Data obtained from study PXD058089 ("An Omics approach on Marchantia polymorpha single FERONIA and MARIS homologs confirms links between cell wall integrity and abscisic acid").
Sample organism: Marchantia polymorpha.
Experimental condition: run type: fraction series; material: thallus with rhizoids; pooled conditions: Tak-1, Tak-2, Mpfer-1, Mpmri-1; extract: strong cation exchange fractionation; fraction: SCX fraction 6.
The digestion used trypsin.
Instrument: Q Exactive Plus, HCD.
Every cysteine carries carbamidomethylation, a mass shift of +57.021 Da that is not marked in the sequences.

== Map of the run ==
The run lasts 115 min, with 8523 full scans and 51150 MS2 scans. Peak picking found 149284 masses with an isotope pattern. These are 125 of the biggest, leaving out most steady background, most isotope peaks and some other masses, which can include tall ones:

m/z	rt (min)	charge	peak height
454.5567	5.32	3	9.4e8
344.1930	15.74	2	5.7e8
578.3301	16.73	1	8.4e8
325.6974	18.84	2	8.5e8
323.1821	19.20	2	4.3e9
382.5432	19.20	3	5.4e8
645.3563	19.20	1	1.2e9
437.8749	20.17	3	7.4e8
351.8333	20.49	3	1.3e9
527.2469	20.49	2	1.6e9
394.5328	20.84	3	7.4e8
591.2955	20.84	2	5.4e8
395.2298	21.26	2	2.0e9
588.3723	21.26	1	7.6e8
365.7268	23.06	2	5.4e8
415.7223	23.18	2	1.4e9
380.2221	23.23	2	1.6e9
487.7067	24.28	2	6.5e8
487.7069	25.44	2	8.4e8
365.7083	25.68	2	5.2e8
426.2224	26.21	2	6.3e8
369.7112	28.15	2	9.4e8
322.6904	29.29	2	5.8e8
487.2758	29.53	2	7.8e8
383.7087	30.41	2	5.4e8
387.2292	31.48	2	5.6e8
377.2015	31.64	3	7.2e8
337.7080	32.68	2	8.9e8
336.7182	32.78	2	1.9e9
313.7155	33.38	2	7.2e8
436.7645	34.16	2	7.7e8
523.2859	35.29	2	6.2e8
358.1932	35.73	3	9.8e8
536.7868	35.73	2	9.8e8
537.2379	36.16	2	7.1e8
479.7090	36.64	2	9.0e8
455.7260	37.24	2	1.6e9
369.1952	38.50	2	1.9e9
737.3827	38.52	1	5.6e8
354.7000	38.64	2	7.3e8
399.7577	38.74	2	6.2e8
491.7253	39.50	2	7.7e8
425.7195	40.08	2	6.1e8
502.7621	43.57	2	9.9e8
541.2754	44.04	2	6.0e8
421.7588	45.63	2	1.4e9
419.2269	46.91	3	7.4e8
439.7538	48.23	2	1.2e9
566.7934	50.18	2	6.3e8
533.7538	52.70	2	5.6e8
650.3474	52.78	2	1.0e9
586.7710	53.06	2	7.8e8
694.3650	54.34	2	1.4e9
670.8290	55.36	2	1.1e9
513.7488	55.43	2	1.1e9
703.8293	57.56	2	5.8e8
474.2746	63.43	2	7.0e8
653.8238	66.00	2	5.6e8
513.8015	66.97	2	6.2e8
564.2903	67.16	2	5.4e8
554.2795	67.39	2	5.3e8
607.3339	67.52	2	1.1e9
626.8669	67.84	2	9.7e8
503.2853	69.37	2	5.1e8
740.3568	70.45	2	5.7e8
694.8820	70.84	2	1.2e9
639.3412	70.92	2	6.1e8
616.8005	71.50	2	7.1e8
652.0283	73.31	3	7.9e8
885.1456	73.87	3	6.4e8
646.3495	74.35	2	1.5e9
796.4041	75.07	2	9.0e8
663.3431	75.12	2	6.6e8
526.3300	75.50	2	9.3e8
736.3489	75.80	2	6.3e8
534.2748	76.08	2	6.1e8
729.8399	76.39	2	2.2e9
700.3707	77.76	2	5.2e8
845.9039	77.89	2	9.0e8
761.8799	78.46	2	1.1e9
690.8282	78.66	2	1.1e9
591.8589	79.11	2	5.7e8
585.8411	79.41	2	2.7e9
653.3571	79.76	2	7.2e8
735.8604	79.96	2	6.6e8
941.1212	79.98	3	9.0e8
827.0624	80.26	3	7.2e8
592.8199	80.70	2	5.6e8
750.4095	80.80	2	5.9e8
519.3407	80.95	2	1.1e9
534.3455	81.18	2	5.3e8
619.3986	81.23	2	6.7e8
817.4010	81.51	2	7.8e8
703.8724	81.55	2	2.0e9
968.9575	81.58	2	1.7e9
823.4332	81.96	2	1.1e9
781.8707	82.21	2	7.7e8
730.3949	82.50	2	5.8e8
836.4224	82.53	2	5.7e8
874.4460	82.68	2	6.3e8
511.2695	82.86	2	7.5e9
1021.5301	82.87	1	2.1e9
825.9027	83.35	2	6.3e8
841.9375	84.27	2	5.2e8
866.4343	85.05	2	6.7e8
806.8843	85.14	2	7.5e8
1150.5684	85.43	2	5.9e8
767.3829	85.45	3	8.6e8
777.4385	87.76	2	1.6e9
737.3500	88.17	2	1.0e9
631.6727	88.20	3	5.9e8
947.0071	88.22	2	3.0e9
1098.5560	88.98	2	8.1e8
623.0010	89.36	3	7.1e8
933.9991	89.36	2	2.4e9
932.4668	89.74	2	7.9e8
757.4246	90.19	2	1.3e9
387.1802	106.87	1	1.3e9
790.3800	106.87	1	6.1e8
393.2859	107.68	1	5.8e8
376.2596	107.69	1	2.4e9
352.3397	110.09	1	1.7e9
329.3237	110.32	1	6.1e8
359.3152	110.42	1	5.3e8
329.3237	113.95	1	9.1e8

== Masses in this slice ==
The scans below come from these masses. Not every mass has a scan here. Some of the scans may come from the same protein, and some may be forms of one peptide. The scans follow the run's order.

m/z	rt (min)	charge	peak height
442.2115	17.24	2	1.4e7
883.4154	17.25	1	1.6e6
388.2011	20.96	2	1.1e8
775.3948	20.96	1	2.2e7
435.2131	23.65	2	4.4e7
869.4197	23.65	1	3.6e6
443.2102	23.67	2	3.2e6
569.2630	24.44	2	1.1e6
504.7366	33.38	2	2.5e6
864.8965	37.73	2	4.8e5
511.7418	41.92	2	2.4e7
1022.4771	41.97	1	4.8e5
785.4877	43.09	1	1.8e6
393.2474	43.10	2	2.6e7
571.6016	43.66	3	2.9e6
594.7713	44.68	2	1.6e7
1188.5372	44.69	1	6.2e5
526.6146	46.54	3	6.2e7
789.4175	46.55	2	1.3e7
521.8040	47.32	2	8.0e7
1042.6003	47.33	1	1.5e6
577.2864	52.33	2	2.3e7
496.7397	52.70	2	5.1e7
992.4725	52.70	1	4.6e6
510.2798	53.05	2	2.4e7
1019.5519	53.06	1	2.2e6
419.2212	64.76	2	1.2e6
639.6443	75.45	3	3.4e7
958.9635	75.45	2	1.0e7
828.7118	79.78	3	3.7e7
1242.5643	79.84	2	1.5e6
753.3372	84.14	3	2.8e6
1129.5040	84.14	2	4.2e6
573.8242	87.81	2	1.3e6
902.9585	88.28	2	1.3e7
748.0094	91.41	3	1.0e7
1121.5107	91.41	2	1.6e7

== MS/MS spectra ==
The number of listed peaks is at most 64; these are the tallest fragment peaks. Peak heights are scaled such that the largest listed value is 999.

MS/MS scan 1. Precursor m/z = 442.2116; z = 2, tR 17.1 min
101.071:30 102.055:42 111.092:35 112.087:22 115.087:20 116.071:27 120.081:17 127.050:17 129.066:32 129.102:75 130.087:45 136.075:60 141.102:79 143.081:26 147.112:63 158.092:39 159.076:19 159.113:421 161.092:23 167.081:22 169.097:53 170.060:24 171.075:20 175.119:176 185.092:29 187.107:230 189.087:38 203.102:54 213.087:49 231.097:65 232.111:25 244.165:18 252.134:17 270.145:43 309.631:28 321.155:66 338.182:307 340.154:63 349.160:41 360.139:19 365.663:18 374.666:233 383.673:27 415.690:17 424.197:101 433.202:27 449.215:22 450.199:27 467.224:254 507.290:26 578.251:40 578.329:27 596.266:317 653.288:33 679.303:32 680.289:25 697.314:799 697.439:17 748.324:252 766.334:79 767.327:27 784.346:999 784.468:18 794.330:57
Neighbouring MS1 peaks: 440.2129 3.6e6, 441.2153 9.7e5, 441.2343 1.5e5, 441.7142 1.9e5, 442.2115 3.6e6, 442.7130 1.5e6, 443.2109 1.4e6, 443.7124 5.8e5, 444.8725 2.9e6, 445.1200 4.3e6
Proposed peptide: VSTEEYR, very strong
Protein: phosphoenolpyruvate carboxylase (AXG93_2442s1010, A0A176VE82)
What each peak is: 102.055 (Imm-E), 112.087 (Imm-R-NH3), 136.075 (Imm-Y), 158.092 (y1-NH3), 159.113 (a2), 161.092 (internal-ST-CO), 169.097 (b2-H2O), 171.075 (internal-ST-H2O), 175.119 (y1), 187.107 (b2), 189.087 (internal-ST), 203.102 (internal-TE-CO), 213.087 (internal-TE-H2O), 231.097 (internal-TE), 270.145 (b3-H2O), 321.155 (y2-NH3), 338.182 (y2), 340.154 (y5-H2O(2+)), 349.160 (y5(2+)), 360.139 (internal-TEE), 383.673 (y6-H2O(2+)), 433.202 (p-H2O(2+)), 449.215 (y3-H2O), 450.199 (y3-NH3), 467.224 (y3), 578.251 (y4-H2O), 596.266 (y4), 679.303 (y5-H2O), 680.289 (y5-NH3), 697.314 (y5), 766.334 (y6-H2O), 784.346 (y6)

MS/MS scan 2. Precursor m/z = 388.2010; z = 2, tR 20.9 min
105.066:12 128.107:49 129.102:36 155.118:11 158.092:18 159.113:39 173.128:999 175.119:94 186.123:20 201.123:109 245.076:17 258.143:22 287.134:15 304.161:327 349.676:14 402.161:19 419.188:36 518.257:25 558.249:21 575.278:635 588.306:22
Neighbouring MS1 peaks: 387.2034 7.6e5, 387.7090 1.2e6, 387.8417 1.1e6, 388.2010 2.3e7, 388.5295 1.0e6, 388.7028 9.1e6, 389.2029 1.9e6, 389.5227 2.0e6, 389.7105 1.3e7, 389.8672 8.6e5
Proposed peptide: SIGVDER, very strong
Protein: phosphoenolpyruvate carboxylase (AXG93_2442s1010, A0A176VE82)
What each peak is: 158.092 (y1-NH3), 173.128 (a2), 175.119 (y1), 201.123 (b2), 245.076 (internal-DE), 258.143 (b3), 287.134 (y2-NH3), 304.161 (y2), 402.161 (y3-NH3), 419.188 (y3), 518.257 (y4), 558.249 (y5-NH3), 575.278 (y5)

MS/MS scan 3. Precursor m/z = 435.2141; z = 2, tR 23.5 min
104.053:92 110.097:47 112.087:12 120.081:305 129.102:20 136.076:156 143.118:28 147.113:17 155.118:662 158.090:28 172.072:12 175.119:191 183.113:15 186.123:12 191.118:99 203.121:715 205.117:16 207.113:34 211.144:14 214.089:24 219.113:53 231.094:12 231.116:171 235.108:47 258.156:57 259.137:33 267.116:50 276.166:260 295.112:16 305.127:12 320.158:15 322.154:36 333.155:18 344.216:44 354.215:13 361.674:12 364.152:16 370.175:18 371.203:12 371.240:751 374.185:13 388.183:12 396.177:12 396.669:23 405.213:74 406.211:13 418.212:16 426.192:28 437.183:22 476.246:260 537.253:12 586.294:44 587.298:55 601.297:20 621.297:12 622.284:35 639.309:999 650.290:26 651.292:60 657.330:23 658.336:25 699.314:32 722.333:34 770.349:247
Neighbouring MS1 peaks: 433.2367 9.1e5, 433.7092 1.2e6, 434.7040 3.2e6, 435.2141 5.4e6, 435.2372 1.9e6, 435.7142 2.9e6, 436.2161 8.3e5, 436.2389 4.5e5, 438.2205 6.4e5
Proposed peptide: VMYAETR, very strong
Protein: phosphoenolpyruvate carboxylase (AXG93_2442s1010, A0A176VE82)
What each peak is: 104.053 (Imm-M), 112.087 (Imm-R-NH3), 136.076 (Imm-Y), 158.090 (y1-NH3), 175.119 (y1), 203.121 (a2), 207.113 (internal-YA-CO), 231.116 (b2), 235.108 (internal-YA), 258.156 (y2-H2O), 259.137 (y2-NH3), 267.116 (internal-MY-CO), 276.166 (y2), 295.112 (internal-MY), 320.158 (y5(2+)), 364.152 (internal-YAE), 388.183 (y3-NH3), 405.213 (y3), 476.246 (y4), 621.297 (y5-H2O), 622.284 (y5-NH3), 639.309 (y5), 770.349 (y6)

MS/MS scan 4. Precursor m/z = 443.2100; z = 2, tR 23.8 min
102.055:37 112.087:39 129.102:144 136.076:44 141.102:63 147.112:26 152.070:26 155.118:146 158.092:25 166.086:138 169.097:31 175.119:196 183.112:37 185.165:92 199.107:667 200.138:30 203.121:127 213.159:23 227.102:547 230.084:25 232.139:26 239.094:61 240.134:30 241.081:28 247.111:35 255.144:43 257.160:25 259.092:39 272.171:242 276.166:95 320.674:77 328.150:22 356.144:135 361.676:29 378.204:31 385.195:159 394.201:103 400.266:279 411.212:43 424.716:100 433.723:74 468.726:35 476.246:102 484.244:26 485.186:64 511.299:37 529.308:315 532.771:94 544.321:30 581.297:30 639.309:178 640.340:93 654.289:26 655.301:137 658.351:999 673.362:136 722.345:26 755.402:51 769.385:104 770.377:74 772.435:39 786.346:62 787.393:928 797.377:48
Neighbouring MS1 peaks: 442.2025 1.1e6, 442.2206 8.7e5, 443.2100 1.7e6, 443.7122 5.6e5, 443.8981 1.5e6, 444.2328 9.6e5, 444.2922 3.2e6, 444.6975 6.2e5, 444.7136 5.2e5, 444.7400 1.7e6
Against scan 3, this peptide measures about 15.99 Da heavier. The peaks in common include scan 3's y1, y2, y4 and y5. Moved by the same mass: that scan's b2 to 247.111, y6 to 786.346.
Proposed peptide: VM(+15.99)YAETR, strong
Protein: phosphoenolpyruvate carboxylase (AXG93_2442s1010, A0A176VE82)
What each peak is: 102.055 (Imm-E), 112.087 (Imm-R-NH3), 136.076 (Imm-Y), 158.092 (y1-NH3), 175.119 (y1), 183.112 (b2-CH4SO), 247.111 (b2), 276.166 (y2), 411.212 (p-CH4SO(2+)), 476.246 (y4), 639.309 (y5), 722.345 (y6-CH4SO), 786.346 (y6)

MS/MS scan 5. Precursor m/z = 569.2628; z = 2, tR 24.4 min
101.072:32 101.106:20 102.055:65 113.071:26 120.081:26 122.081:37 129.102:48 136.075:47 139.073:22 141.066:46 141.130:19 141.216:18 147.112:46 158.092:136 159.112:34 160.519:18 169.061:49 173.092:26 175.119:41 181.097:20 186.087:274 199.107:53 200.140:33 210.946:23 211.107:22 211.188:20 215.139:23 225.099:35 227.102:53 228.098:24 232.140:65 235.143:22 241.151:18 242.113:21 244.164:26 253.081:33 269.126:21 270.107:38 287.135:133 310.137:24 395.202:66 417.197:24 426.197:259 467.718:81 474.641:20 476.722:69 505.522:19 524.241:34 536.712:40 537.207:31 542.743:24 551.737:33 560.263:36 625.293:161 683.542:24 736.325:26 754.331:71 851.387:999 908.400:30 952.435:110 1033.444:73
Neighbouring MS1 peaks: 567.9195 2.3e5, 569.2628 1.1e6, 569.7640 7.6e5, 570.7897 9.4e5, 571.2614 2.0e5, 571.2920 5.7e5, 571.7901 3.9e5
Proposed peptide: NATPETEYGR, very strong
Protein: phosphoenolpyruvate carboxylase (AXG93_2442s1010, A0A176VE82)
What each peak is: 102.055 (Imm-E), 136.075 (Imm-Y), 158.092 (a2), 169.061 (b2-NH3), 173.092 (internal-AT), 175.119 (y1), 181.097 (internal-TP-H2O), 186.087 (b2), 199.107 (internal-TP), 227.102 (internal-PE), 232.140 (y2), 269.126 (b3-H2O), 270.107 (b3-NH3), 287.135 (b3), 395.202 (y3), 417.197 (y7-H2O(2+)), 426.197 (y7(2+)), 467.718 (y8-H2O(2+)), 476.722 (y8(2+)), 524.241 (y4), 625.293 (y5), 736.325 (y6-H2O), 754.331 (y6), 851.387 (y7), 952.435 (y8)

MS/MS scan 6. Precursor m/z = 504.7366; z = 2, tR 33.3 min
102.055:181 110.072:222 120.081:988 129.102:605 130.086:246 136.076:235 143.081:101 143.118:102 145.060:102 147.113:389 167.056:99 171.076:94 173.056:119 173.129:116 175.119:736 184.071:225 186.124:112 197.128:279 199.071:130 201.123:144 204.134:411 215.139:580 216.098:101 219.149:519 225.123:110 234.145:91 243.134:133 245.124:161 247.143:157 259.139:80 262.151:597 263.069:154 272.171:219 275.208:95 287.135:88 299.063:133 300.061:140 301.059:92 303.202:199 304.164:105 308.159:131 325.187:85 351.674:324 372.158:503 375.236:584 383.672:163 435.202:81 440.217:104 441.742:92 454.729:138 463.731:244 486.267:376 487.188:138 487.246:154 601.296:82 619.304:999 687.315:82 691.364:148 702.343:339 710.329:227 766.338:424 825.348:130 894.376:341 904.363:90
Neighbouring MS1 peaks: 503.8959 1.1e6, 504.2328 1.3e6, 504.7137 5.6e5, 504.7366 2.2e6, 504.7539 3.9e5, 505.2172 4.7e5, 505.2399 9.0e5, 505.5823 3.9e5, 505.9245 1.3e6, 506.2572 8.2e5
Proposed peptide: ELM(+15.99)DEISR, very strong
Protein: phosphoenolpyruvate carboxylase (AXG93_2442s1010, A0A176VE82)
What each peak is: 102.055 (a1), 175.119 (y1), 215.139 (a2), 225.123 (b2-H2O), 243.134 (b2), 245.124 (y2-NH3), 262.151 (y2), 351.674 (y6-CH4SO(2+)), 372.158 (b3-H2O), 375.236 (y3), 383.672 (y6(2+)), 440.217 (y7(2+)), 486.267 (y4-H2O), 487.188 (b4-H2O), 487.246 (y4-NH3), 601.296 (y5-H2O), 619.304 (y5), 702.343 (y6-CH4SO), 766.338 (y6)

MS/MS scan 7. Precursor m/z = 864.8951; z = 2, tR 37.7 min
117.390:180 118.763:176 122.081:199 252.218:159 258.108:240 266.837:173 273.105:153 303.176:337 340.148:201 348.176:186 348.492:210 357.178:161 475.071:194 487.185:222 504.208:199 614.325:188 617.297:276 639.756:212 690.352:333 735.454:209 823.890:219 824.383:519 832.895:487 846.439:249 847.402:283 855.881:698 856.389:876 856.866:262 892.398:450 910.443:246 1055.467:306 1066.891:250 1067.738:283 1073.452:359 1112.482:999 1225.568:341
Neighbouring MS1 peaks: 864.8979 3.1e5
Proposed peptide: QEVM(+15.99)IGYSDSGKDAGR, weak; else QEVM(+15.99)LGYSDSGKDAGR, weak
Protein: phosphoenolpyruvate carboxylase (AXG93_2442s1010, A0A176VE82)
What each peak is, assuming the first: 258.108 (b2), 303.176 (y3), 340.148 (b3-NH3), 357.178 (b3), 487.185 (b4-NH3), 504.208 (b4), 617.297 (b5), 690.352 (y7), 832.895 (p-CH4SO(2+)), 855.881 (p-H2O(2+)), 856.389 (p-NH3(2+)), 892.398 (y9), 1055.467 (y10), 1112.482 (y11), 1225.568 (y12)

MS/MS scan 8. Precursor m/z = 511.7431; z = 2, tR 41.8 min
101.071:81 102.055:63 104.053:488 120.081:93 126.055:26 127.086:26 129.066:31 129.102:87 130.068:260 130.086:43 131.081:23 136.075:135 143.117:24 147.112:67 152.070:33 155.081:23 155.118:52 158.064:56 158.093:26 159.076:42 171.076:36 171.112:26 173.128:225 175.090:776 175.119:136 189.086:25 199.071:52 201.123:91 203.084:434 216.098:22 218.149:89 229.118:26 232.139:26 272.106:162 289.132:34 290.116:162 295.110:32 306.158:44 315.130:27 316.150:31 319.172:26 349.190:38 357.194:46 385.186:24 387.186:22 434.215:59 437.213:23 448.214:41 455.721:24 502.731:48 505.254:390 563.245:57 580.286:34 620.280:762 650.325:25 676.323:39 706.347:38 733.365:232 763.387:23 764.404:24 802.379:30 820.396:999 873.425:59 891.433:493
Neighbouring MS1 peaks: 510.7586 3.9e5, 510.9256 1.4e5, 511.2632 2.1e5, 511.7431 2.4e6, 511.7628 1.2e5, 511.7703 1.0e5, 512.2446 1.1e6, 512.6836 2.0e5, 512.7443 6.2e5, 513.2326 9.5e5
Proposed peptide: MASIDAQMR, very strong
Protein: phosphoenolpyruvate carboxylase (AXG93_2442s1010, A0A176VE82)
What each peak is: 101.071 (Imm-Q), 104.053 (Imm-M), 131.081 (internal-AS-CO), 158.093 (y1-NH3), 159.076 (internal-AS), 173.128 (internal-SI-CO), 175.090 (a2), 175.119 (y1), 201.123 (internal-SI), 203.084 (b2), 229.118 (internal-ID), 272.106 (b3-H2O), 289.132 (y2-NH3), 290.116 (b3), 306.158 (y2), 315.130 (internal-DAQ), 316.150 (internal-SID), 385.186 (b4-H2O), 387.186 (internal-ASID), 434.215 (y3), 437.213 (y8-H2O(2+)), 502.731 (p-H2O(2+)), 505.254 (y4), 620.280 (y5), 733.365 (y6), 802.379 (y7-H2O), 820.396 (y7), 873.425 (y8-H2O), 891.433 (y8)

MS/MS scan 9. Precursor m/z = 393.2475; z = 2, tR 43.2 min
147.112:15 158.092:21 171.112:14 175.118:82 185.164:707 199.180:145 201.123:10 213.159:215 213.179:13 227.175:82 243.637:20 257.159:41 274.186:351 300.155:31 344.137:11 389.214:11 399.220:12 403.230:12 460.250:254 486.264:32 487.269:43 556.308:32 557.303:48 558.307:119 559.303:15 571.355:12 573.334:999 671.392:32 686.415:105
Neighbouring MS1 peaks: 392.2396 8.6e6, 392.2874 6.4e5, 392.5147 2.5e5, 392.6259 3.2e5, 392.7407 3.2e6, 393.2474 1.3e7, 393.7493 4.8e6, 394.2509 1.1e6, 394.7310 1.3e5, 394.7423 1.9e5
Proposed peptide: VILGEVR, very strong
Protein: phosphoenolpyruvate carboxylase (AXG93_2442s1010, A0A176VE82)
What each peak is: 158.092 (y1-NH3), 171.112 (internal-LG), 175.118 (y1), 185.164 (a2), 199.180 (internal-IL-CO), 213.159 (b2), 227.175 (internal-IL), 257.159 (y2-NH3), 274.186 (y2), 300.155 (internal-LGE), 399.220 (internal-LGEV), 403.230 (y3), 460.250 (y4), 556.308 (y5-NH3), 573.334 (y5), 686.415 (y6)

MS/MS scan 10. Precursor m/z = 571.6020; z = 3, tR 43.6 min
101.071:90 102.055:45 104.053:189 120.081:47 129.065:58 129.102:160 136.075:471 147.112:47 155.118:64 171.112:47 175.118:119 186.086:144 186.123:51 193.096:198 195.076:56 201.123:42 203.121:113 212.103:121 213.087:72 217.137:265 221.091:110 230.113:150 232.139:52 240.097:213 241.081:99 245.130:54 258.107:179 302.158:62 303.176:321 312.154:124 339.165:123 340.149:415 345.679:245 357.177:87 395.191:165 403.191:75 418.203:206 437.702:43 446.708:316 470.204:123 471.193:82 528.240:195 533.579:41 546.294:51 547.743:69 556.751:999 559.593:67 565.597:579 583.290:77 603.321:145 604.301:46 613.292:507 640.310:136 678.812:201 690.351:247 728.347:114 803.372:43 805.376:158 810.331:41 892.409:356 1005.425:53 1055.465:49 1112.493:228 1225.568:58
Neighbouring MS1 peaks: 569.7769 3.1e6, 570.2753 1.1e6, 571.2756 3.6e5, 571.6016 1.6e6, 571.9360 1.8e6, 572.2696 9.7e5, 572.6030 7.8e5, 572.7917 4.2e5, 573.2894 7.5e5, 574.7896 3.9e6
Proposed peptide: QEVMIGYSDSGKDAGR, weak; else QEVMLGYSDSGKDAGR, weak
Protein: phosphoenolpyruvate carboxylase (AXG93_2442s1010, A0A176VE82)
What each peak is, assuming the first: 101.071 (a1), 102.055 (Imm-E), 104.053 (Imm-M), 129.065 (internal-AG), 136.075 (Imm-Y), 171.112 (internal-IG), 175.118 (y1), 186.123 (internal-GK), 193.096 (internal-GY-CO), 217.137 (internal-MI-CO), 221.091 (internal-GY), 230.113 (a2), 232.139 (y2), 240.097 (b2-H2O), 241.081 (b2-NH3), 245.130 (internal-MI), 258.107 (b2), 303.176 (y3), 339.165 (b3-H2O), 340.149 (b3-NH3), 345.679 (y7(2+)), 357.177 (b3), 403.191 (y8(2+)), 418.203 (y4), 437.702 (y9-H2O(2+)), 446.708 (y9(2+)), 470.204 (b4-H2O), 471.193 (b4-NH3), 528.240 (y10(2+)), 546.294 (y5), 547.743 (y11-H2O(2+)), 556.751 (y11(2+)), 565.597 (p-H2O(3+)), 583.290 (b5-H2O), 603.321 (y6), 613.292 (y12(2+)), 640.310 (b6-H2O), 678.812 (y13(2+)), 690.351 (y7), 728.347 (y14(2+)), 803.372 (b7-H2O), 805.376 (y8), 892.409 (y9), 1005.425 (b9-H2O), 1055.465 (y10), 1112.493 (y11), 1225.568 (y12)

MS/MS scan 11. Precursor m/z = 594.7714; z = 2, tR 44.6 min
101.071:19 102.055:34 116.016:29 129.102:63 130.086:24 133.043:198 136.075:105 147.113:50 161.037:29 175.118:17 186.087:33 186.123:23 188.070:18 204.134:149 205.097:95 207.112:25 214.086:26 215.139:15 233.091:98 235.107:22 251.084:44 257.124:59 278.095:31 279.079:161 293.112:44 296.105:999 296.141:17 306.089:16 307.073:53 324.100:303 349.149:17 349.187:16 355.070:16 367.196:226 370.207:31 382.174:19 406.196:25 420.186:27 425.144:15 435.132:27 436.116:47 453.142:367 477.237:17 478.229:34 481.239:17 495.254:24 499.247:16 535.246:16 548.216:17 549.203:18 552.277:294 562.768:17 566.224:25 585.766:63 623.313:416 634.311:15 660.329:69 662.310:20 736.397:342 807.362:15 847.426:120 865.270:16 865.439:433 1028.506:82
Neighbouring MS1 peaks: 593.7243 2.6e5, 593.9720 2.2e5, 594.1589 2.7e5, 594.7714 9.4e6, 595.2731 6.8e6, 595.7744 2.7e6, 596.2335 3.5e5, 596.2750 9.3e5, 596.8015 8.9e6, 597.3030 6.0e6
Proposed peptide: CYELAGQYGK, very strong
Protein: phosphoenolpyruvate carboxylase (AXG93_2442s1010, A0A176VE82)
What each peak is: 101.071 (Imm-Q), 102.055 (Imm-E), 129.102 (y1-H2O), 130.086 (y1-NH3), 133.043 (a1), 136.075 (Imm-Y), 147.113 (y1), 186.087 (internal-GQ), 186.123 (y2-H2O), 204.134 (y2), 257.124 (internal-AGQ), 293.112 (internal-YE), 296.105 (a2), 306.089 (b2-H2O), 324.100 (b2), 349.149 (internal-GQY), 349.187 (y3-H2O), 367.196 (y3), 370.207 (internal-LAGQ), 406.196 (internal-YEL), 420.186 (internal-AGQY), 425.144 (a3), 435.132 (b3-H2O), 453.142 (b3), 478.229 (y4-NH3), 495.254 (y4), 535.246 (y5-NH3), 548.216 (b4-H2O), 552.277 (y5), 566.224 (b4), 585.766 (p-H2O(2+)), 623.313 (y6), 736.397 (y7), 847.426 (y8-H2O), 865.439 (y8), 1028.506 (y9)

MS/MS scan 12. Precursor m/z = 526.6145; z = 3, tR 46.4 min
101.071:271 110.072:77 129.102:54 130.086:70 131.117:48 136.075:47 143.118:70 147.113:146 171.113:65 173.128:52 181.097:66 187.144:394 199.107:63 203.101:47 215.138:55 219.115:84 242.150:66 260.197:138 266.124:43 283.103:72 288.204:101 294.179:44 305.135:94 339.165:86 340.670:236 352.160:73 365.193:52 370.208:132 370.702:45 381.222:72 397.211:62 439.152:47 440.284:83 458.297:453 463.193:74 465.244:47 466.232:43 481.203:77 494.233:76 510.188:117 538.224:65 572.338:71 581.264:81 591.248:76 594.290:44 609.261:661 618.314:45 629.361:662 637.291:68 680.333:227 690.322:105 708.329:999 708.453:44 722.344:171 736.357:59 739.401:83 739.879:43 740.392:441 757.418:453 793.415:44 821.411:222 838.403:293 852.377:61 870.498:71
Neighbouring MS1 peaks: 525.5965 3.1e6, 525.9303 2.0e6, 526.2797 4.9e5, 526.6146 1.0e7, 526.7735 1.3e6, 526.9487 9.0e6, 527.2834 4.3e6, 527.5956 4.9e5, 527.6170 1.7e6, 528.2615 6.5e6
Proposed peptide: VAGHEDVLQGNPTLK, very strong
Protein: phosphoenolpyruvate carboxylase (AXG93_2442s1010, A0A176VE82)
What each peak is: 101.071 (Imm-Q), 110.072 (Imm-H), 129.102 (y1-H2O), 130.086 (y1-NH3), 143.118 (a2), 147.113 (y1), 171.113 (b2), 181.097 (internal-PT-H2O), 187.144 (internal-TL-CO), 199.107 (internal-PT), 215.138 (internal-TL), 242.150 (internal-LQ), 260.197 (y2), 266.124 (internal-AGH), 305.135 (b6(2+)), 365.193 (b4), 370.208 (y7-H2O(2+)), 370.702 (y7-NH3(2+)), 439.152 (internal-GHED), 440.284 (y4-H2O), 458.297 (y4), 466.232 (b9-H2O(2+)), 481.203 (internal-HEDV), 494.233 (b5), 572.338 (y5), 581.264 (a6), 591.248 (b6-H2O), 609.261 (b6), 629.361 (y6), 680.333 (a7), 690.322 (b7-H2O), 708.329 (b7), 739.401 (y7-H2O), 739.879 (y14(2+)), 740.392 (y7-NH3), 757.418 (y7), 793.415 (a8), 821.411 (b8), 870.498 (y8)

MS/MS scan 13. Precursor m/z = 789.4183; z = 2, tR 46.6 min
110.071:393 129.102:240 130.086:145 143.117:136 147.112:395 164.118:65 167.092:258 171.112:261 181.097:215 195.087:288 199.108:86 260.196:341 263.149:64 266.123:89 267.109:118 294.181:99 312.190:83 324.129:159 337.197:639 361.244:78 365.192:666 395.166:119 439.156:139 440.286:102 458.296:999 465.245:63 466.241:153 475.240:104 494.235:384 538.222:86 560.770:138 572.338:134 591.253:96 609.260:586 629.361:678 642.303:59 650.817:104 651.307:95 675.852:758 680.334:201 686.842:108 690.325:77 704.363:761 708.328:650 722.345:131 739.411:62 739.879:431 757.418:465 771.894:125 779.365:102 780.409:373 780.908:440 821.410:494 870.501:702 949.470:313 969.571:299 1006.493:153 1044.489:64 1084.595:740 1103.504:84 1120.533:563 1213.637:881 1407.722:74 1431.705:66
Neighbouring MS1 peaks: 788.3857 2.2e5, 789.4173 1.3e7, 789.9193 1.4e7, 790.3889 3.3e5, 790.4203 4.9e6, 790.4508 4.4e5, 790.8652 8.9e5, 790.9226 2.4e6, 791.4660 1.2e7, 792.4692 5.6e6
Same neutral mass as scan 12, in a different charge state and at about the same time. Recurring here: scan 12's y1, y2, y4, y5, y6, y7, y8 and y14(2+).
Proposed peptide: VAGHEDVLQGNPTLK, very strong
Protein: phosphoenolpyruvate carboxylase (AXG93_2442s1010, A0A176VE82)
What each peak is: 110.071 (Imm-H), 129.102 (y1-H2O), 130.086 (y1-NH3), 143.117 (a2), 147.112 (y1), 167.092 (internal-GH-CO), 171.112 (b2), 181.097 (internal-PT-H2O), 195.087 (internal-GH), 199.108 (internal-PT), 260.196 (y2), 266.123 (internal-AGH), 267.109 (internal-HE), 294.181 (internal-PTL-H2O), 312.190 (internal-PTL), 324.129 (internal-GHE), 337.197 (a4), 361.244 (y3), 365.192 (b4), 395.166 (internal-AGHE), 439.156 (internal-GHED), 440.286 (y4-H2O), 458.296 (y4), 466.241 (a5), 475.240 (b9(2+)), 494.235 (b5), 560.770 (b11(2+)), 572.338 (y5), 591.253 (b6-H2O), 609.260 (b6), 629.361 (y6), 650.817 (b13-H2O(2+)), 651.307 (b13-NH3(2+)), 675.852 (y12(2+)), 680.334 (a7), 690.325 (b7-H2O), 704.363 (y13(2+)), 708.328 (b7), 739.411 (y7-H2O), 739.879 (y14(2+)), 757.418 (y7), 780.409 (p-H2O(2+)), 780.908 (p-NH3(2+)), 821.410 (b8), 870.501 (y8), 949.470 (b9), 969.571 (y9), 1006.493 (b10), 1084.595 (y10), 1103.504 (b11-NH3), 1120.533 (b11), 1213.637 (y11), 1407.722 (y13), 1431.705 (b14)

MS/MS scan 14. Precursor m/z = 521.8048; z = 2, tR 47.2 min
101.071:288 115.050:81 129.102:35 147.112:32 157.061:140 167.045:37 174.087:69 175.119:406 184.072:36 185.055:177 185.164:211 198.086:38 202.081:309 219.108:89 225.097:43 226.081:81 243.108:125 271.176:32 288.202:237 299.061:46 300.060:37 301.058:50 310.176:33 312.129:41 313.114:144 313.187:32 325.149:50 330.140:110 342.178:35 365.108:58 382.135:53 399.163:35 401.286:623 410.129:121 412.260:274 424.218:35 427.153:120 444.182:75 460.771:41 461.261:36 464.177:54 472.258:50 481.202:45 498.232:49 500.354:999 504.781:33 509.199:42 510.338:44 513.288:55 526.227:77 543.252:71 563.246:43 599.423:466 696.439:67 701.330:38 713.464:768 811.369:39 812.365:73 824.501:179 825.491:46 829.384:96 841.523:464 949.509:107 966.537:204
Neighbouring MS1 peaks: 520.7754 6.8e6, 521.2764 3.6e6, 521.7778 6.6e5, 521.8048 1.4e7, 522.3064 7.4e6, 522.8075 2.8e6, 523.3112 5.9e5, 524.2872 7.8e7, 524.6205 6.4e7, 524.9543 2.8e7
Proposed peptide: SNQNVVLLR, very strong
Protein: phosphoenolpyruvate carboxylase (AXG93_2442s1010, A0A176VE82)
What each peak is: 101.071 (Imm-Q), 174.087 (a2), 175.119 (y1), 184.072 (b2-H2O), 185.055 (b2-NH3), 202.081 (b2), 243.108 (internal-NQ), 271.176 (y2-NH3), 288.202 (y2), 312.129 (b3-H2O), 313.114 (b3-NH3), 313.187 (internal-NVV), 330.140 (b3), 342.178 (internal-QNV), 401.286 (y3), 427.153 (b4-NH3), 444.182 (b4), 500.354 (y4), 513.288 (p-NH3(2+)), 526.227 (b5-NH3), 543.252 (b5), 599.423 (y5), 696.439 (y6-NH3), 713.464 (y6), 824.501 (y7-NH3), 841.523 (y7)

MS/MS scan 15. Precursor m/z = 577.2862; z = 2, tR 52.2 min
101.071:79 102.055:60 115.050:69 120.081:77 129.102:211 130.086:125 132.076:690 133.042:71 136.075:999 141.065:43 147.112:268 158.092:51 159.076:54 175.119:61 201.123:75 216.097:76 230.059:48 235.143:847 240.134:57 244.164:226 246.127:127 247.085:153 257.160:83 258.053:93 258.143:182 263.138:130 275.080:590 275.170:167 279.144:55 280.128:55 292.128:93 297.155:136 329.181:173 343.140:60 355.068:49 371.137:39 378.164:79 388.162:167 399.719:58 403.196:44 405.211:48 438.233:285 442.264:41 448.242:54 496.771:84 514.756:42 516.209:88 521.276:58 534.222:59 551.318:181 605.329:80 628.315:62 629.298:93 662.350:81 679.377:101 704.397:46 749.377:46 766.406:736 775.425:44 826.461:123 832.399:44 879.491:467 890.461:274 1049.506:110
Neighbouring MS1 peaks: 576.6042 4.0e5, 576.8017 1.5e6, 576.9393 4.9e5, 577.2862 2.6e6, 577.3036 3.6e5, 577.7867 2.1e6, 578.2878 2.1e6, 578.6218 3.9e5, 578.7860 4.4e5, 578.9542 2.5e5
Proposed peptide: NCLSQLYQK, very strong
Protein: phosphoenolpyruvate carboxylase (AXG93_2442s1010, A0A176VE82)
What each peak is: 101.071 (Imm-Q), 129.102 (y1-H2O), 130.086 (y1-NH3), 133.042 (Imm-C(cam)), 136.075 (Imm-Y), 147.112 (y1), 201.123 (internal-LS), 216.097 (internal-SQ), 247.085 (a2), 257.160 (y2-H2O), 258.053 (b2-NH3), 258.143 (y2-NH3), 275.080 (b2), 275.170 (y2), 292.128 (internal-YQ), 329.181 (internal-LSQ), 371.137 (b3-NH3), 388.162 (b3), 405.211 (internal-QLY), 438.233 (y3), 442.264 (internal-LSQL), 551.318 (y4), 662.350 (y5-NH3), 679.377 (y5), 749.377 (y6-NH3), 766.406 (y6), 879.491 (y7)

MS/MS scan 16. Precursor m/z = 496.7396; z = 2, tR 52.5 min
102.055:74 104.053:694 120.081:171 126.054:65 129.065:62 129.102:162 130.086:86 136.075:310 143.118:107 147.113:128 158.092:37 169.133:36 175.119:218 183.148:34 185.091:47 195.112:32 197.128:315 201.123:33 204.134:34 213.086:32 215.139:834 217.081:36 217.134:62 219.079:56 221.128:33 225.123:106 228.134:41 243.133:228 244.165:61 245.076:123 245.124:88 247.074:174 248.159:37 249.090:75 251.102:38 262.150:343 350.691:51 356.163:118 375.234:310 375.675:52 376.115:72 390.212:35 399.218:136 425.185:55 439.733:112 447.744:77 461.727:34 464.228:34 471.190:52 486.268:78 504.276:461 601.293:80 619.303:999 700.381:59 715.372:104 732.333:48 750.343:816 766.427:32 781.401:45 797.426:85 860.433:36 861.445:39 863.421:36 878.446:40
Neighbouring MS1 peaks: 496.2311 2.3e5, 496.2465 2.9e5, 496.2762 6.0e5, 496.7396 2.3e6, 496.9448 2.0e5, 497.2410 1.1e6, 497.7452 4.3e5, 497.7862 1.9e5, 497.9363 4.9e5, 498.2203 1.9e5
Relative to scan 6, this peptide measures about 15.99 Da lighter. The peaks in common include that scan's b2, y1, y2, y3 and y5. Shifted by that mass, divided by the ion's charge: scan 6's y6 to 750.343, y6(2+) to 375.675.
Proposed peptide: ELMDEISR, very strong
Protein: phosphoenolpyruvate carboxylase (AXG93_2442s1010, A0A176VE82)
What each peak is: 102.055 (a1), 104.053 (Imm-M), 158.092 (y1-NH3), 175.119 (y1), 201.123 (internal-IS), 215.139 (a2), 217.081 (internal-DE-CO), 219.079 (internal-MD-CO), 225.123 (b2-H2O), 243.133 (b2), 245.076 (internal-DE), 245.124 (y2-NH3), 247.074 (internal-MD), 262.150 (y2), 356.163 (b3-H2O), 375.234 (y3), 375.675 (y6(2+)), 376.115 (internal-MDE), 471.190 (b4-H2O), 486.268 (y4-H2O), 504.276 (y4), 601.293 (y5-H2O), 619.303 (y5), 732.333 (y6-H2O), 750.343 (y6), 863.421 (y7)

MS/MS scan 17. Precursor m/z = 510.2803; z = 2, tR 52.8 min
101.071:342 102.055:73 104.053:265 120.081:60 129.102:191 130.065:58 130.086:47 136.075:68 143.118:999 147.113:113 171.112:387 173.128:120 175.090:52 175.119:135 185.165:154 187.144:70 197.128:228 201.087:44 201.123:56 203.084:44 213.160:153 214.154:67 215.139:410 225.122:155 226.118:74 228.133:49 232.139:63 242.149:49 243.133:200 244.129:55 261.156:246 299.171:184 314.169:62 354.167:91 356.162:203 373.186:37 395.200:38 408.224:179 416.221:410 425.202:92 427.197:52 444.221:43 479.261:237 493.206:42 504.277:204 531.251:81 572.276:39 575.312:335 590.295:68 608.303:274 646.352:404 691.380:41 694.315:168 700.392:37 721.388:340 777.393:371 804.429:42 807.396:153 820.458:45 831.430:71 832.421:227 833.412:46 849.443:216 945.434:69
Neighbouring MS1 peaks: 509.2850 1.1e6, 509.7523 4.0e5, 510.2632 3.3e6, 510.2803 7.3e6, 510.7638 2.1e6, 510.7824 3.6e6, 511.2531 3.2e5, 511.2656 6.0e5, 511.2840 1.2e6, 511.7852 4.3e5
Proposed peptide: AVQLEAFNK, very strong
Protein: phosphoenolpyruvate carboxylase (AXG93_2442s1010, A0A176VE82)
What each peak is: 101.071 (Imm-Q), 102.055 (Imm-E), 120.081 (Imm-F), 129.102 (y1-H2O), 130.086 (y1-NH3), 143.118 (a2), 147.113 (y1), 171.112 (b2), 201.087 (internal-EA), 214.154 (internal-QL-CO), 228.133 (internal-VQ), 242.149 (internal-QL), 244.129 (y2-NH3), 261.156 (y2), 299.171 (b3), 314.169 (internal-LEA), 408.224 (y3), 416.221 (y7-H2O(2+)), 479.261 (y4), 590.295 (y5-H2O), 608.303 (y5), 721.388 (y6), 831.430 (y7-H2O), 832.421 (y7-NH3), 849.443 (y7)
Apparently also in the isolation window: ELMAASLER/2 at m/z 510.26, with 175.119 (y1), 243.133 (b2), 504.277 (y4), 575.312 (y5), 646.352 (y6), 777.393 (y7)

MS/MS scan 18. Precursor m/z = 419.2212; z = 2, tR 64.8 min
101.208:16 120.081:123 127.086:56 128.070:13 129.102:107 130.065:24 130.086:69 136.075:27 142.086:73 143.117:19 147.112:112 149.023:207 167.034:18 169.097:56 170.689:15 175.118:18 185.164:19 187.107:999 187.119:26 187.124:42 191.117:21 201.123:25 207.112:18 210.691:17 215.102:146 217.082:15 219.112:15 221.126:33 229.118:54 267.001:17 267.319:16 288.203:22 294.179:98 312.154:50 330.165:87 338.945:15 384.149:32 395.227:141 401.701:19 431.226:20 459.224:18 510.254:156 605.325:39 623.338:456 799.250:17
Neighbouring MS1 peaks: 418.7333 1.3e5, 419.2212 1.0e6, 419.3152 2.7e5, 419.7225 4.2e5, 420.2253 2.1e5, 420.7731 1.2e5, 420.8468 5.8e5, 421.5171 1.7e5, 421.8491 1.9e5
Proposed peptide: DVLDTFK, very strong
Protein: phosphoenolpyruvate carboxylase (AXG93_2442s1010, A0A176VE82)
What each peak is: 120.081 (Imm-F), 129.102 (y1-H2O), 130.086 (y1-NH3), 147.112 (y1), 187.107 (a2), 201.123 (internal-LD-CO), 215.102 (b2), 217.082 (internal-DT), 229.118 (internal-LD), 294.179 (y2), 312.154 (internal-LDT-H2O), 330.165 (internal-LDT), 395.227 (y3), 510.254 (y4), 605.325 (y5-H2O), 623.338 (y5)

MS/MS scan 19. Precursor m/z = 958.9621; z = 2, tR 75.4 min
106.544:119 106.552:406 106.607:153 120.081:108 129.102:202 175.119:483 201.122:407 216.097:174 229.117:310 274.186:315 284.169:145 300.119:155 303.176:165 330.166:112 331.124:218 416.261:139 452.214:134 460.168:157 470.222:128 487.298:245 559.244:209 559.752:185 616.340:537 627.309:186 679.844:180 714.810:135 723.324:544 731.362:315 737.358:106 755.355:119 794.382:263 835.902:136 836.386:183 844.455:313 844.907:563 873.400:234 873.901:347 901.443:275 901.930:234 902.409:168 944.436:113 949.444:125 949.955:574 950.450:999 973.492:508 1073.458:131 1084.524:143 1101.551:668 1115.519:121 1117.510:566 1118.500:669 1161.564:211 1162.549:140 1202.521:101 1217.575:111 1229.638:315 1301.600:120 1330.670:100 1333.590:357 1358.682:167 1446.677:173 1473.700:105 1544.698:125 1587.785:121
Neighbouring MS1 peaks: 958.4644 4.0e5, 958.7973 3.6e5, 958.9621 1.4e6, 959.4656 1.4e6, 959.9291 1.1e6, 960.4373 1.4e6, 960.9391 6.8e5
Proposed peptide: DITNDEKQELDEALQR, very strong
Protein: phosphoenolpyruvate carboxylase (AXG93_2442s1010, A0A176VE82)
What each peak is: 175.119 (y1), 201.122 (a2), 216.097 (internal-TN), 229.117 (b2), 303.176 (y2), 330.166 (b3), 331.124 (internal-TND), 416.261 (y3), 460.168 (internal-TNDE), 487.298 (y4), 559.244 (b5), 616.340 (y5), 679.844 (y11(2+)), 731.362 (y6), 737.358 (y12(2+)), 794.382 (y13(2+)), 835.902 (y14-H2O(2+)), 836.386 (y14-NH3(2+)), 844.455 (y7), 844.907 (y14(2+)), 901.443 (y15(2+)), 944.436 (b8), 949.955 (p-H2O(2+)), 950.450 (p-NH3(2+)), 973.492 (y8), 1073.458 (b9), 1084.524 (y9-NH3), 1101.551 (y9), 1229.638 (y10), 1301.600 (b11), 1358.682 (y11), 1473.700 (y12), 1587.785 (y13)

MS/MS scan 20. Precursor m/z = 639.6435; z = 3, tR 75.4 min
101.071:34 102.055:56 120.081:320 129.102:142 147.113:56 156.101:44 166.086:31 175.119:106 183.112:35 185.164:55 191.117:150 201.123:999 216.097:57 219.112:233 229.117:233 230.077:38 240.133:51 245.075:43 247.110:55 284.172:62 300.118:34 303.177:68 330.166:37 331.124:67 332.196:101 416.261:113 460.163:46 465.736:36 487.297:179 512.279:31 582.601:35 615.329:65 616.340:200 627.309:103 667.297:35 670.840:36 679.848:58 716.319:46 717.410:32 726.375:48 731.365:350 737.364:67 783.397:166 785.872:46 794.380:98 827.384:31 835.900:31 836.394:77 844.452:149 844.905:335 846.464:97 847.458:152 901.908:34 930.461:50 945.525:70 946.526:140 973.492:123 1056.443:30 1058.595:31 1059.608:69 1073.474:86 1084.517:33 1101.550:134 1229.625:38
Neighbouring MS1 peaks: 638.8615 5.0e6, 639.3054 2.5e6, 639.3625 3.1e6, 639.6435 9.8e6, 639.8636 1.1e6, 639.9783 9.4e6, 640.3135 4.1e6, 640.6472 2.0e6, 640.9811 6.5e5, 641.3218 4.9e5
Same neutral mass as scan 19, in a different charge state and at about the same time. The peaks in common include that scan's y6, y7, y8, y9, y11(2+), y12(2+), y13(2+) and y14(2+).
Proposed peptide: DITNDEKQELDEALQR, very strong
Protein: phosphoenolpyruvate carboxylase (AXG93_2442s1010, A0A176VE82)
What each peak is: 101.071 (Imm-Q), 102.055 (Imm-E), 175.119 (y1), 201.123 (a2), 216.097 (internal-TN), 229.117 (b2), 230.077 (internal-ND), 245.075 (internal-DE), 303.177 (y2), 330.166 (b3), 331.124 (internal-TND), 416.261 (y3), 460.163 (internal-TNDE), 487.297 (y4), 615.329 (y10(2+)), 616.340 (y5), 670.840 (y11-H2O(2+)), 679.848 (y11(2+)), 731.365 (y6), 737.364 (y12(2+)), 785.872 (y13-NH3(2+)), 794.380 (y13(2+)), 835.900 (y14-H2O(2+)), 836.394 (y14-NH3(2+)), 844.452 (y7), 844.905 (y14(2+)), 973.492 (y8), 1056.443 (b9-NH3), 1073.474 (b9), 1084.517 (y9-NH3), 1101.550 (y9)

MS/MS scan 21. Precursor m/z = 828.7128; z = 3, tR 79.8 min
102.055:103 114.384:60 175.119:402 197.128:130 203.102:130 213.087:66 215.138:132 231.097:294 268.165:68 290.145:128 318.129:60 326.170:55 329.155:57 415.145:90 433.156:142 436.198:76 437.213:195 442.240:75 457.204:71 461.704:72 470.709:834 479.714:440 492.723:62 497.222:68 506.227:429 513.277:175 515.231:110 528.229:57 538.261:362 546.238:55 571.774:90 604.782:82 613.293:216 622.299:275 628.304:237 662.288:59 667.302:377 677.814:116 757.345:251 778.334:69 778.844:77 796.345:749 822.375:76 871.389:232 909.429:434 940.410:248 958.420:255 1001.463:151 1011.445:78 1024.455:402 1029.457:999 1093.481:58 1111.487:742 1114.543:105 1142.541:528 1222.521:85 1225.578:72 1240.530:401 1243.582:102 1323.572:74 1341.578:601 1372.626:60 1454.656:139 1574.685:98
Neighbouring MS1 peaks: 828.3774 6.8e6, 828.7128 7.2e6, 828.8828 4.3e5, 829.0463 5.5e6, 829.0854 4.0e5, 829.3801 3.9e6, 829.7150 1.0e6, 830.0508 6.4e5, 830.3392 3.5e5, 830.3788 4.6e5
Proposed peptide: RGDLADENSALTESDIEETFDR via the M+1 peak, very strong
Protein: phosphoenolpyruvate carboxylase (AXG93_2442s1010, A0A176VE82)
What each peak is: 102.055 (Imm-E), 175.119 (y1), 197.128 (internal-LT-H2O), 203.102 (internal-TE-CO), 213.087 (internal-TE-H2O), 215.138 (internal-LT), 231.097 (internal-TE), 290.145 (y2), 318.129 (internal-TES), 329.155 (b3), 433.156 (internal-TESD), 436.198 (b8(2+)), 437.213 (y3), 442.240 (b4), 470.709 (b9-H2O(2+)), 479.714 (b9(2+)), 506.227 (b10-H2O(2+)), 513.277 (b5), 515.231 (b10(2+)), 538.261 (y4), 571.774 (b11(2+)), 613.293 (b12-H2O(2+)), 622.299 (b12(2+)), 628.304 (b6), 662.288 (y11-H2O(2+)), 667.302 (y5), 677.814 (b13-H2O(2+)), 757.345 (b7), 778.334 (y6-H2O), 778.844 (b15-H2O(2+)), 796.345 (y6), 822.375 (p-H2O(3+)), 871.389 (b8), 909.429 (y7), 940.410 (b9-H2O), 958.420 (b9), 1001.463 (a10), 1011.445 (b10-H2O), 1024.455 (y8), 1029.457 (b10), 1093.481 (y9-H2O), 1111.487 (y9), 1114.543 (a11), 1142.541 (b11), 1222.521 (y10-H2O), 1225.578 (b12-H2O), 1240.530 (y10), 1243.582 (b12), 1323.572 (y11-H2O), 1341.578 (y11), 1372.626 (b13), 1454.656 (y12), 1574.685 (b15)

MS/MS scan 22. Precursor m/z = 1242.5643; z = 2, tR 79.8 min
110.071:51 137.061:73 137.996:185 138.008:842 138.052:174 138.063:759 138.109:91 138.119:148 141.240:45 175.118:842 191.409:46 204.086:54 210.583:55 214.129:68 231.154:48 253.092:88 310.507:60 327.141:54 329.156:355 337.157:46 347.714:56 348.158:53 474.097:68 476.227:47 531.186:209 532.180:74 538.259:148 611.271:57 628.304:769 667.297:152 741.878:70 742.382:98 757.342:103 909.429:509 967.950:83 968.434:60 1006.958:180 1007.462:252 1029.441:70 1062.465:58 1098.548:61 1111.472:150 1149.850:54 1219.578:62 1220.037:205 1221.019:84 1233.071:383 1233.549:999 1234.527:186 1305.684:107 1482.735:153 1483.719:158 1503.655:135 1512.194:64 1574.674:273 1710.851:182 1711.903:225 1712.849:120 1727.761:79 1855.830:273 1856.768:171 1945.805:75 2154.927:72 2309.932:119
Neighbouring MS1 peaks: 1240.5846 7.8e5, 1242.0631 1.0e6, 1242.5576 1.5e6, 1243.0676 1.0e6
Proposed peptide: RGDLADENSALTESDIEETFDR via the M+1 peak, strong
Protein: phosphoenolpyruvate carboxylase (AXG93_2442s1010, A0A176VE82)
What each peak is: 175.118 (y1), 214.129 (b2), 329.156 (b3), 538.259 (y4), 611.271 (b6-NH3), 628.304 (b6), 667.297 (y5), 757.342 (b7), 909.429 (y7), 1029.441 (b10), 1111.472 (y9), 1233.071 (p-H2O(2+)), 1233.549 (p-NH3(2+)), 1574.674 (b15), 1855.830 (y16), 2154.927 (y19)

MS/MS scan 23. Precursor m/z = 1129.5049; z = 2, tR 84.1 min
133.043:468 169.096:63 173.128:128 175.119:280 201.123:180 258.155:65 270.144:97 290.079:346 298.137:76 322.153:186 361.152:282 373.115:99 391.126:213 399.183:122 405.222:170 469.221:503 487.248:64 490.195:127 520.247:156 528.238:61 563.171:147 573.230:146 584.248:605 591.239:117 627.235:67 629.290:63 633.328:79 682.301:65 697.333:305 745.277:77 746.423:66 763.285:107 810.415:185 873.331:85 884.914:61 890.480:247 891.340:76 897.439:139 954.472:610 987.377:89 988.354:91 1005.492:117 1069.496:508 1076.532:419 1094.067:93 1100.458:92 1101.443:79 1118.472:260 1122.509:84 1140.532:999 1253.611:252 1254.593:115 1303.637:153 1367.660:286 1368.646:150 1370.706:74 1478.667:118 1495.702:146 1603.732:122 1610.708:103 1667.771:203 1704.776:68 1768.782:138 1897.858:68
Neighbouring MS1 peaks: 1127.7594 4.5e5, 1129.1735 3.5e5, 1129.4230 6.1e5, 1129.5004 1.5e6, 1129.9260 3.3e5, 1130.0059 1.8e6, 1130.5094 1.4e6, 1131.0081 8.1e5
Proposed peptide: SLCETGDQNIADGSLLDFM(+15.99)R, very strong
Protein: phosphoenolpyruvate carboxylase (AXG93_2442s1010, A0A176VE82)
What each peak is: 133.043 (Imm-C(cam)), 173.128 (a2), 175.119 (y1), 201.123 (b2), 258.155 (y2-CH4SO), 290.079 (internal-CE), 322.153 (y2), 361.152 (b3), 373.115 (internal-CET-H2O), 391.126 (internal-CET), 405.222 (y3-CH4SO), 469.221 (y3), 490.195 (b4), 520.247 (y4-CH4SO), 573.230 (b5-H2O), 584.248 (y4), 591.239 (b5), 697.333 (y5), 745.277 (b7-H2O), 763.285 (b7), 810.415 (y6), 873.331 (b8-H2O), 884.914 (y16(2+)), 891.340 (b8), 897.439 (y7), 954.472 (y8), 987.377 (b9-H2O), 988.354 (b9-NH3), 1005.492 (y9-CH4SO), 1069.496 (y9), 1076.532 (y10-CH4SO), 1100.458 (b10-H2O), 1101.443 (b10-NH3), 1118.472 (b10), 1122.509 (y10-H2O), 1140.532 (y10), 1253.611 (y11), 1367.660 (y12), 1478.667 (y13-NH3), 1495.702 (y13), 1667.771 (y15), 1897.858 (y17)

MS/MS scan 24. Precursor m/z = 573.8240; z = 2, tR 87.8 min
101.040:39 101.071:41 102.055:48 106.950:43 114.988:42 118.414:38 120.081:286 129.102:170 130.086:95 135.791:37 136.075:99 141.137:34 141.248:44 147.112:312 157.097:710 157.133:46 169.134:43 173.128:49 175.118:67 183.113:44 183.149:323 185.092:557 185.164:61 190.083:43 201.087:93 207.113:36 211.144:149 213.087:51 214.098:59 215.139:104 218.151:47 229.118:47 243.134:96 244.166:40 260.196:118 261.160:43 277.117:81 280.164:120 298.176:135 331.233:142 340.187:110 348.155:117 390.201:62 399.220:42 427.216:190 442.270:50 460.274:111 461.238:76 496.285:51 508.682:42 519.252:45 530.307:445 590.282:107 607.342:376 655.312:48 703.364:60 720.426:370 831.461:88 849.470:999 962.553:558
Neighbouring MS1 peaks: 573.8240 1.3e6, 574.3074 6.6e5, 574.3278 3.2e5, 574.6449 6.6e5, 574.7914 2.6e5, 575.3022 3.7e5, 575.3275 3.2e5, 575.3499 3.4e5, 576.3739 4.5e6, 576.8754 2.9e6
Proposed peptide: SPIEIFEALK, very strong
Protein: phosphoenolpyruvate carboxylase (AXG93_2442s1010, A0A176VE82)
What each peak is: 102.055 (Imm-E), 120.081 (Imm-F), 129.102 (y1-H2O), 130.086 (y1-NH3), 147.112 (y1), 157.097 (a2), 183.149 (internal-PI-CO), 185.092 (b2), 201.087 (internal-EA), 211.144 (internal-PI), 215.139 (internal-IE-CO), 243.134 (internal-IE), 260.196 (y2), 261.160 (internal-IF), 277.117 (internal-FE), 280.164 (b3-H2O), 298.176 (b3), 331.233 (y3), 340.187 (internal-PIE), 348.155 (internal-FEA), 390.201 (internal-EIF), 399.220 (a4), 427.216 (b4), 460.274 (y4), 461.238 (internal-IFEA), 530.307 (y9(2+)), 607.342 (y5), 720.426 (y6), 831.461 (y7-H2O), 849.470 (y7), 962.553 (y8)

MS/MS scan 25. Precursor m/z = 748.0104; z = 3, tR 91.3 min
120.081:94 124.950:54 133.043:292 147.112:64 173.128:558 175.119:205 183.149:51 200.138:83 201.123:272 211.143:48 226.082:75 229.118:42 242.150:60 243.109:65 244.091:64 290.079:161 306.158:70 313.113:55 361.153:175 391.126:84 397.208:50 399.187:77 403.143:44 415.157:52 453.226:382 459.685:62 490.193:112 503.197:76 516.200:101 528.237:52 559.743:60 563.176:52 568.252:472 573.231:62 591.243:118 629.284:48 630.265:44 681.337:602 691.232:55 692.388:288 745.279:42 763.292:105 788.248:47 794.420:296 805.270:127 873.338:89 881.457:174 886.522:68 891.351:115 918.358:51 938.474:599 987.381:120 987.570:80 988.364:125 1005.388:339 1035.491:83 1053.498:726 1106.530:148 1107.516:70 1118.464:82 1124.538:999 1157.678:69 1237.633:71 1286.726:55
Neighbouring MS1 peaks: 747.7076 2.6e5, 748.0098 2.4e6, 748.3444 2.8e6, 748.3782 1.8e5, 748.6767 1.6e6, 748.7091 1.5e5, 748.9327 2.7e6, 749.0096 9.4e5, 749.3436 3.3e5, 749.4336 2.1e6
Compared with scan 23, this peptide measures about 15.99 Da lighter. Recurring here: that scan's b2, b3, b4, b5, b7, b8, b10 and y1. Moved by the same mass: scan 23's y2 to 306.158, y3 to 453.226, y4 to 568.252, y5 to 681.337, y6 to 794.420.
Proposed peptide: SLCETGDQNIADGSLLDFMR, very strong
Protein: phosphoenolpyruvate carboxylase (AXG93_2442s1010, A0A176VE82)
What each peak is: 120.081 (Imm-F), 133.043 (Imm-C(cam)), 173.128 (a2), 175.119 (y1), 201.123 (b2), 229.118 (internal-LD), 243.109 (internal-QN), 244.091 (internal-DQ), 290.079 (internal-CE), 306.158 (y2), 361.153 (b3), 391.126 (internal-CET), 403.143 (internal-ETGD), 415.157 (internal-GDQN), 453.226 (y3), 490.193 (b4), 568.252 (y4), 573.231 (b5-H2O), 591.243 (b5), 681.337 (y5), 745.279 (b7-H2O), 763.292 (b7), 794.420 (y6), 873.338 (b8-H2O), 881.457 (y7), 891.351 (b8), 938.474 (y8), 987.381 (b9-H2O), 988.364 (b9-NH3), 1005.388 (b9), 1035.491 (y9-H2O), 1053.498 (y9), 1106.530 (y10-H2O), 1107.516 (y10-NH3), 1118.464 (b10), 1124.538 (y10), 1237.633 (y11)
Apparently also in the isolation window: LPEGLTGLDLDIIK/2 at m/z 748.93, with 147.112 (y1), 211.143 (b2), 397.208 (b4), 886.522 (y8), 987.570 (y9), 1157.678 (y11)

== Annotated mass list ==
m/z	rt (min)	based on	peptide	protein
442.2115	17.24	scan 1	VSTEEYR	phosphoenolpyruvate carboxylase (A0A176VE82)
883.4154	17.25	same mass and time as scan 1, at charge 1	VSTEEYR	phosphoenolpyruvate carboxylase (A0A176VE82)
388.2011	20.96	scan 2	SIGVDER	phosphoenolpyruvate carboxylase (A0A176VE82)
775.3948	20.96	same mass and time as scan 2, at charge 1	SIGVDER	phosphoenolpyruvate carboxylase (A0A176VE82)
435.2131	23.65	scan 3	VMYAETR	phosphoenolpyruvate carboxylase (A0A176VE82)
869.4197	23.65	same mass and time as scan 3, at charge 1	VMYAETR	phosphoenolpyruvate carboxylase (A0A176VE82)
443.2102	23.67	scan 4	VM(+15.99)YAETR	phosphoenolpyruvate carboxylase (A0A176VE82)
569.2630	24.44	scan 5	NATPETEYGR	phosphoenolpyruvate carboxylase (A0A176VE82)
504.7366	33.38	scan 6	ELM(+15.99)DEISR	phosphoenolpyruvate carboxylase (A0A176VE82)
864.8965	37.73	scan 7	QEVM(+15.99)IGYSDSGKDAGR (I or L uncertain)	phosphoenolpyruvate carboxylase (A0A176VE82)
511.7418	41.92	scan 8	MASIDAQMR	phosphoenolpyruvate carboxylase (A0A176VE82)
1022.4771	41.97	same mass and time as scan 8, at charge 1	MASIDAQMR	phosphoenolpyruvate carboxylase (A0A176VE82)
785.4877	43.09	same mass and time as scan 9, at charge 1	VILGEVR	phosphoenolpyruvate carboxylase (A0A176VE82)
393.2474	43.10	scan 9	VILGEVR	phosphoenolpyruvate carboxylase (A0A176VE82)
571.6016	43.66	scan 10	QEVMIGYSDSGKDAGR (I or L uncertain)	phosphoenolpyruvate carboxylase (A0A176VE82)
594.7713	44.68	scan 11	CYELAGQYGK	phosphoenolpyruvate carboxylase (A0A176VE82)
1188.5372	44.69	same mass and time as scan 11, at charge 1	CYELAGQYGK	phosphoenolpyruvate carboxylase (A0A176VE82)
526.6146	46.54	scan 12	VAGHEDVLQGNPTLK	phosphoenolpyruvate carboxylase (A0A176VE82)
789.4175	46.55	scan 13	VAGHEDVLQGNPTLK	phosphoenolpyruvate carboxylase (A0A176VE82)
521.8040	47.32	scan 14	SNQNVVLLR	phosphoenolpyruvate carboxylase (A0A176VE82)
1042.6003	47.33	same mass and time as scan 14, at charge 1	SNQNVVLLR	phosphoenolpyruvate carboxylase (A0A176VE82)
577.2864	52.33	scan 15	NCLSQLYQK	phosphoenolpyruvate carboxylase (A0A176VE82)
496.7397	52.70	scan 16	ELMDEISR	phosphoenolpyruvate carboxylase (A0A176VE82)
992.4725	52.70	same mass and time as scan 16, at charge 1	ELMDEISR	phosphoenolpyruvate carboxylase (A0A176VE82)
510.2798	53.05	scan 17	AVQLEAFNK	phosphoenolpyruvate carboxylase (A0A176VE82)
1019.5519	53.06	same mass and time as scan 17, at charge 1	AVQLEAFNK	phosphoenolpyruvate carboxylase (A0A176VE82)
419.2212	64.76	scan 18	DVLDTFK	phosphoenolpyruvate carboxylase (A0A176VE82)
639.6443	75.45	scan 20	DITNDEKQELDEALQR	phosphoenolpyruvate carboxylase (A0A176VE82)
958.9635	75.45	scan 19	DITNDEKQELDEALQR	phosphoenolpyruvate carboxylase (A0A176VE82)
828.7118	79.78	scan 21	RGDLADENSALTESDIEETFDR via the M+1 peak	phosphoenolpyruvate carboxylase (A0A176VE82)
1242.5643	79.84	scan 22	RGDLADENSALTESDIEETFDR via the M+1 peak	phosphoenolpyruvate carboxylase (A0A176VE82)
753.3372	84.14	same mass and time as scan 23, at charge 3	SLCETGDQNIADGSLLDFM(+15.99)R	phosphoenolpyruvate carboxylase (A0A176VE82)
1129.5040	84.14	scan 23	SLCETGDQNIADGSLLDFM(+15.99)R	phosphoenolpyruvate carboxylase (A0A176VE82)
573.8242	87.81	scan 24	SPIEIFEALK	phosphoenolpyruvate carboxylase (A0A176VE82)
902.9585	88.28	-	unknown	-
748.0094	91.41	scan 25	SLCETGDQNIADGSLLDFMR	phosphoenolpyruvate carboxylase (A0A176VE82)
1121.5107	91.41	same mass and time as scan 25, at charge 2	SLCETGDQNIADGSLLDFMR	phosphoenolpyruvate carboxylase (A0A176VE82)

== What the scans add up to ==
- Scans 1, 2, 3, 4, 5, 6, 7, 8, 9, 10, 11, 12, 13, 14, 15, 16, 17, 18, 19, 20, 21, 22, 23, 24 and 25: 18 peptides of phosphoenolpyruvate carboxylase (AXG93_2442s1010, A0A176VE82). These scans cover residues 276-284, 327-336, 393-414, 422-431, 460-484, 534-540, 608-616, 637-643, 686-705, 777-783, 859-874, 979-993, 1008-1017, 1069-1077, 1126-1132 and 1138-1152 of its 1279 residues.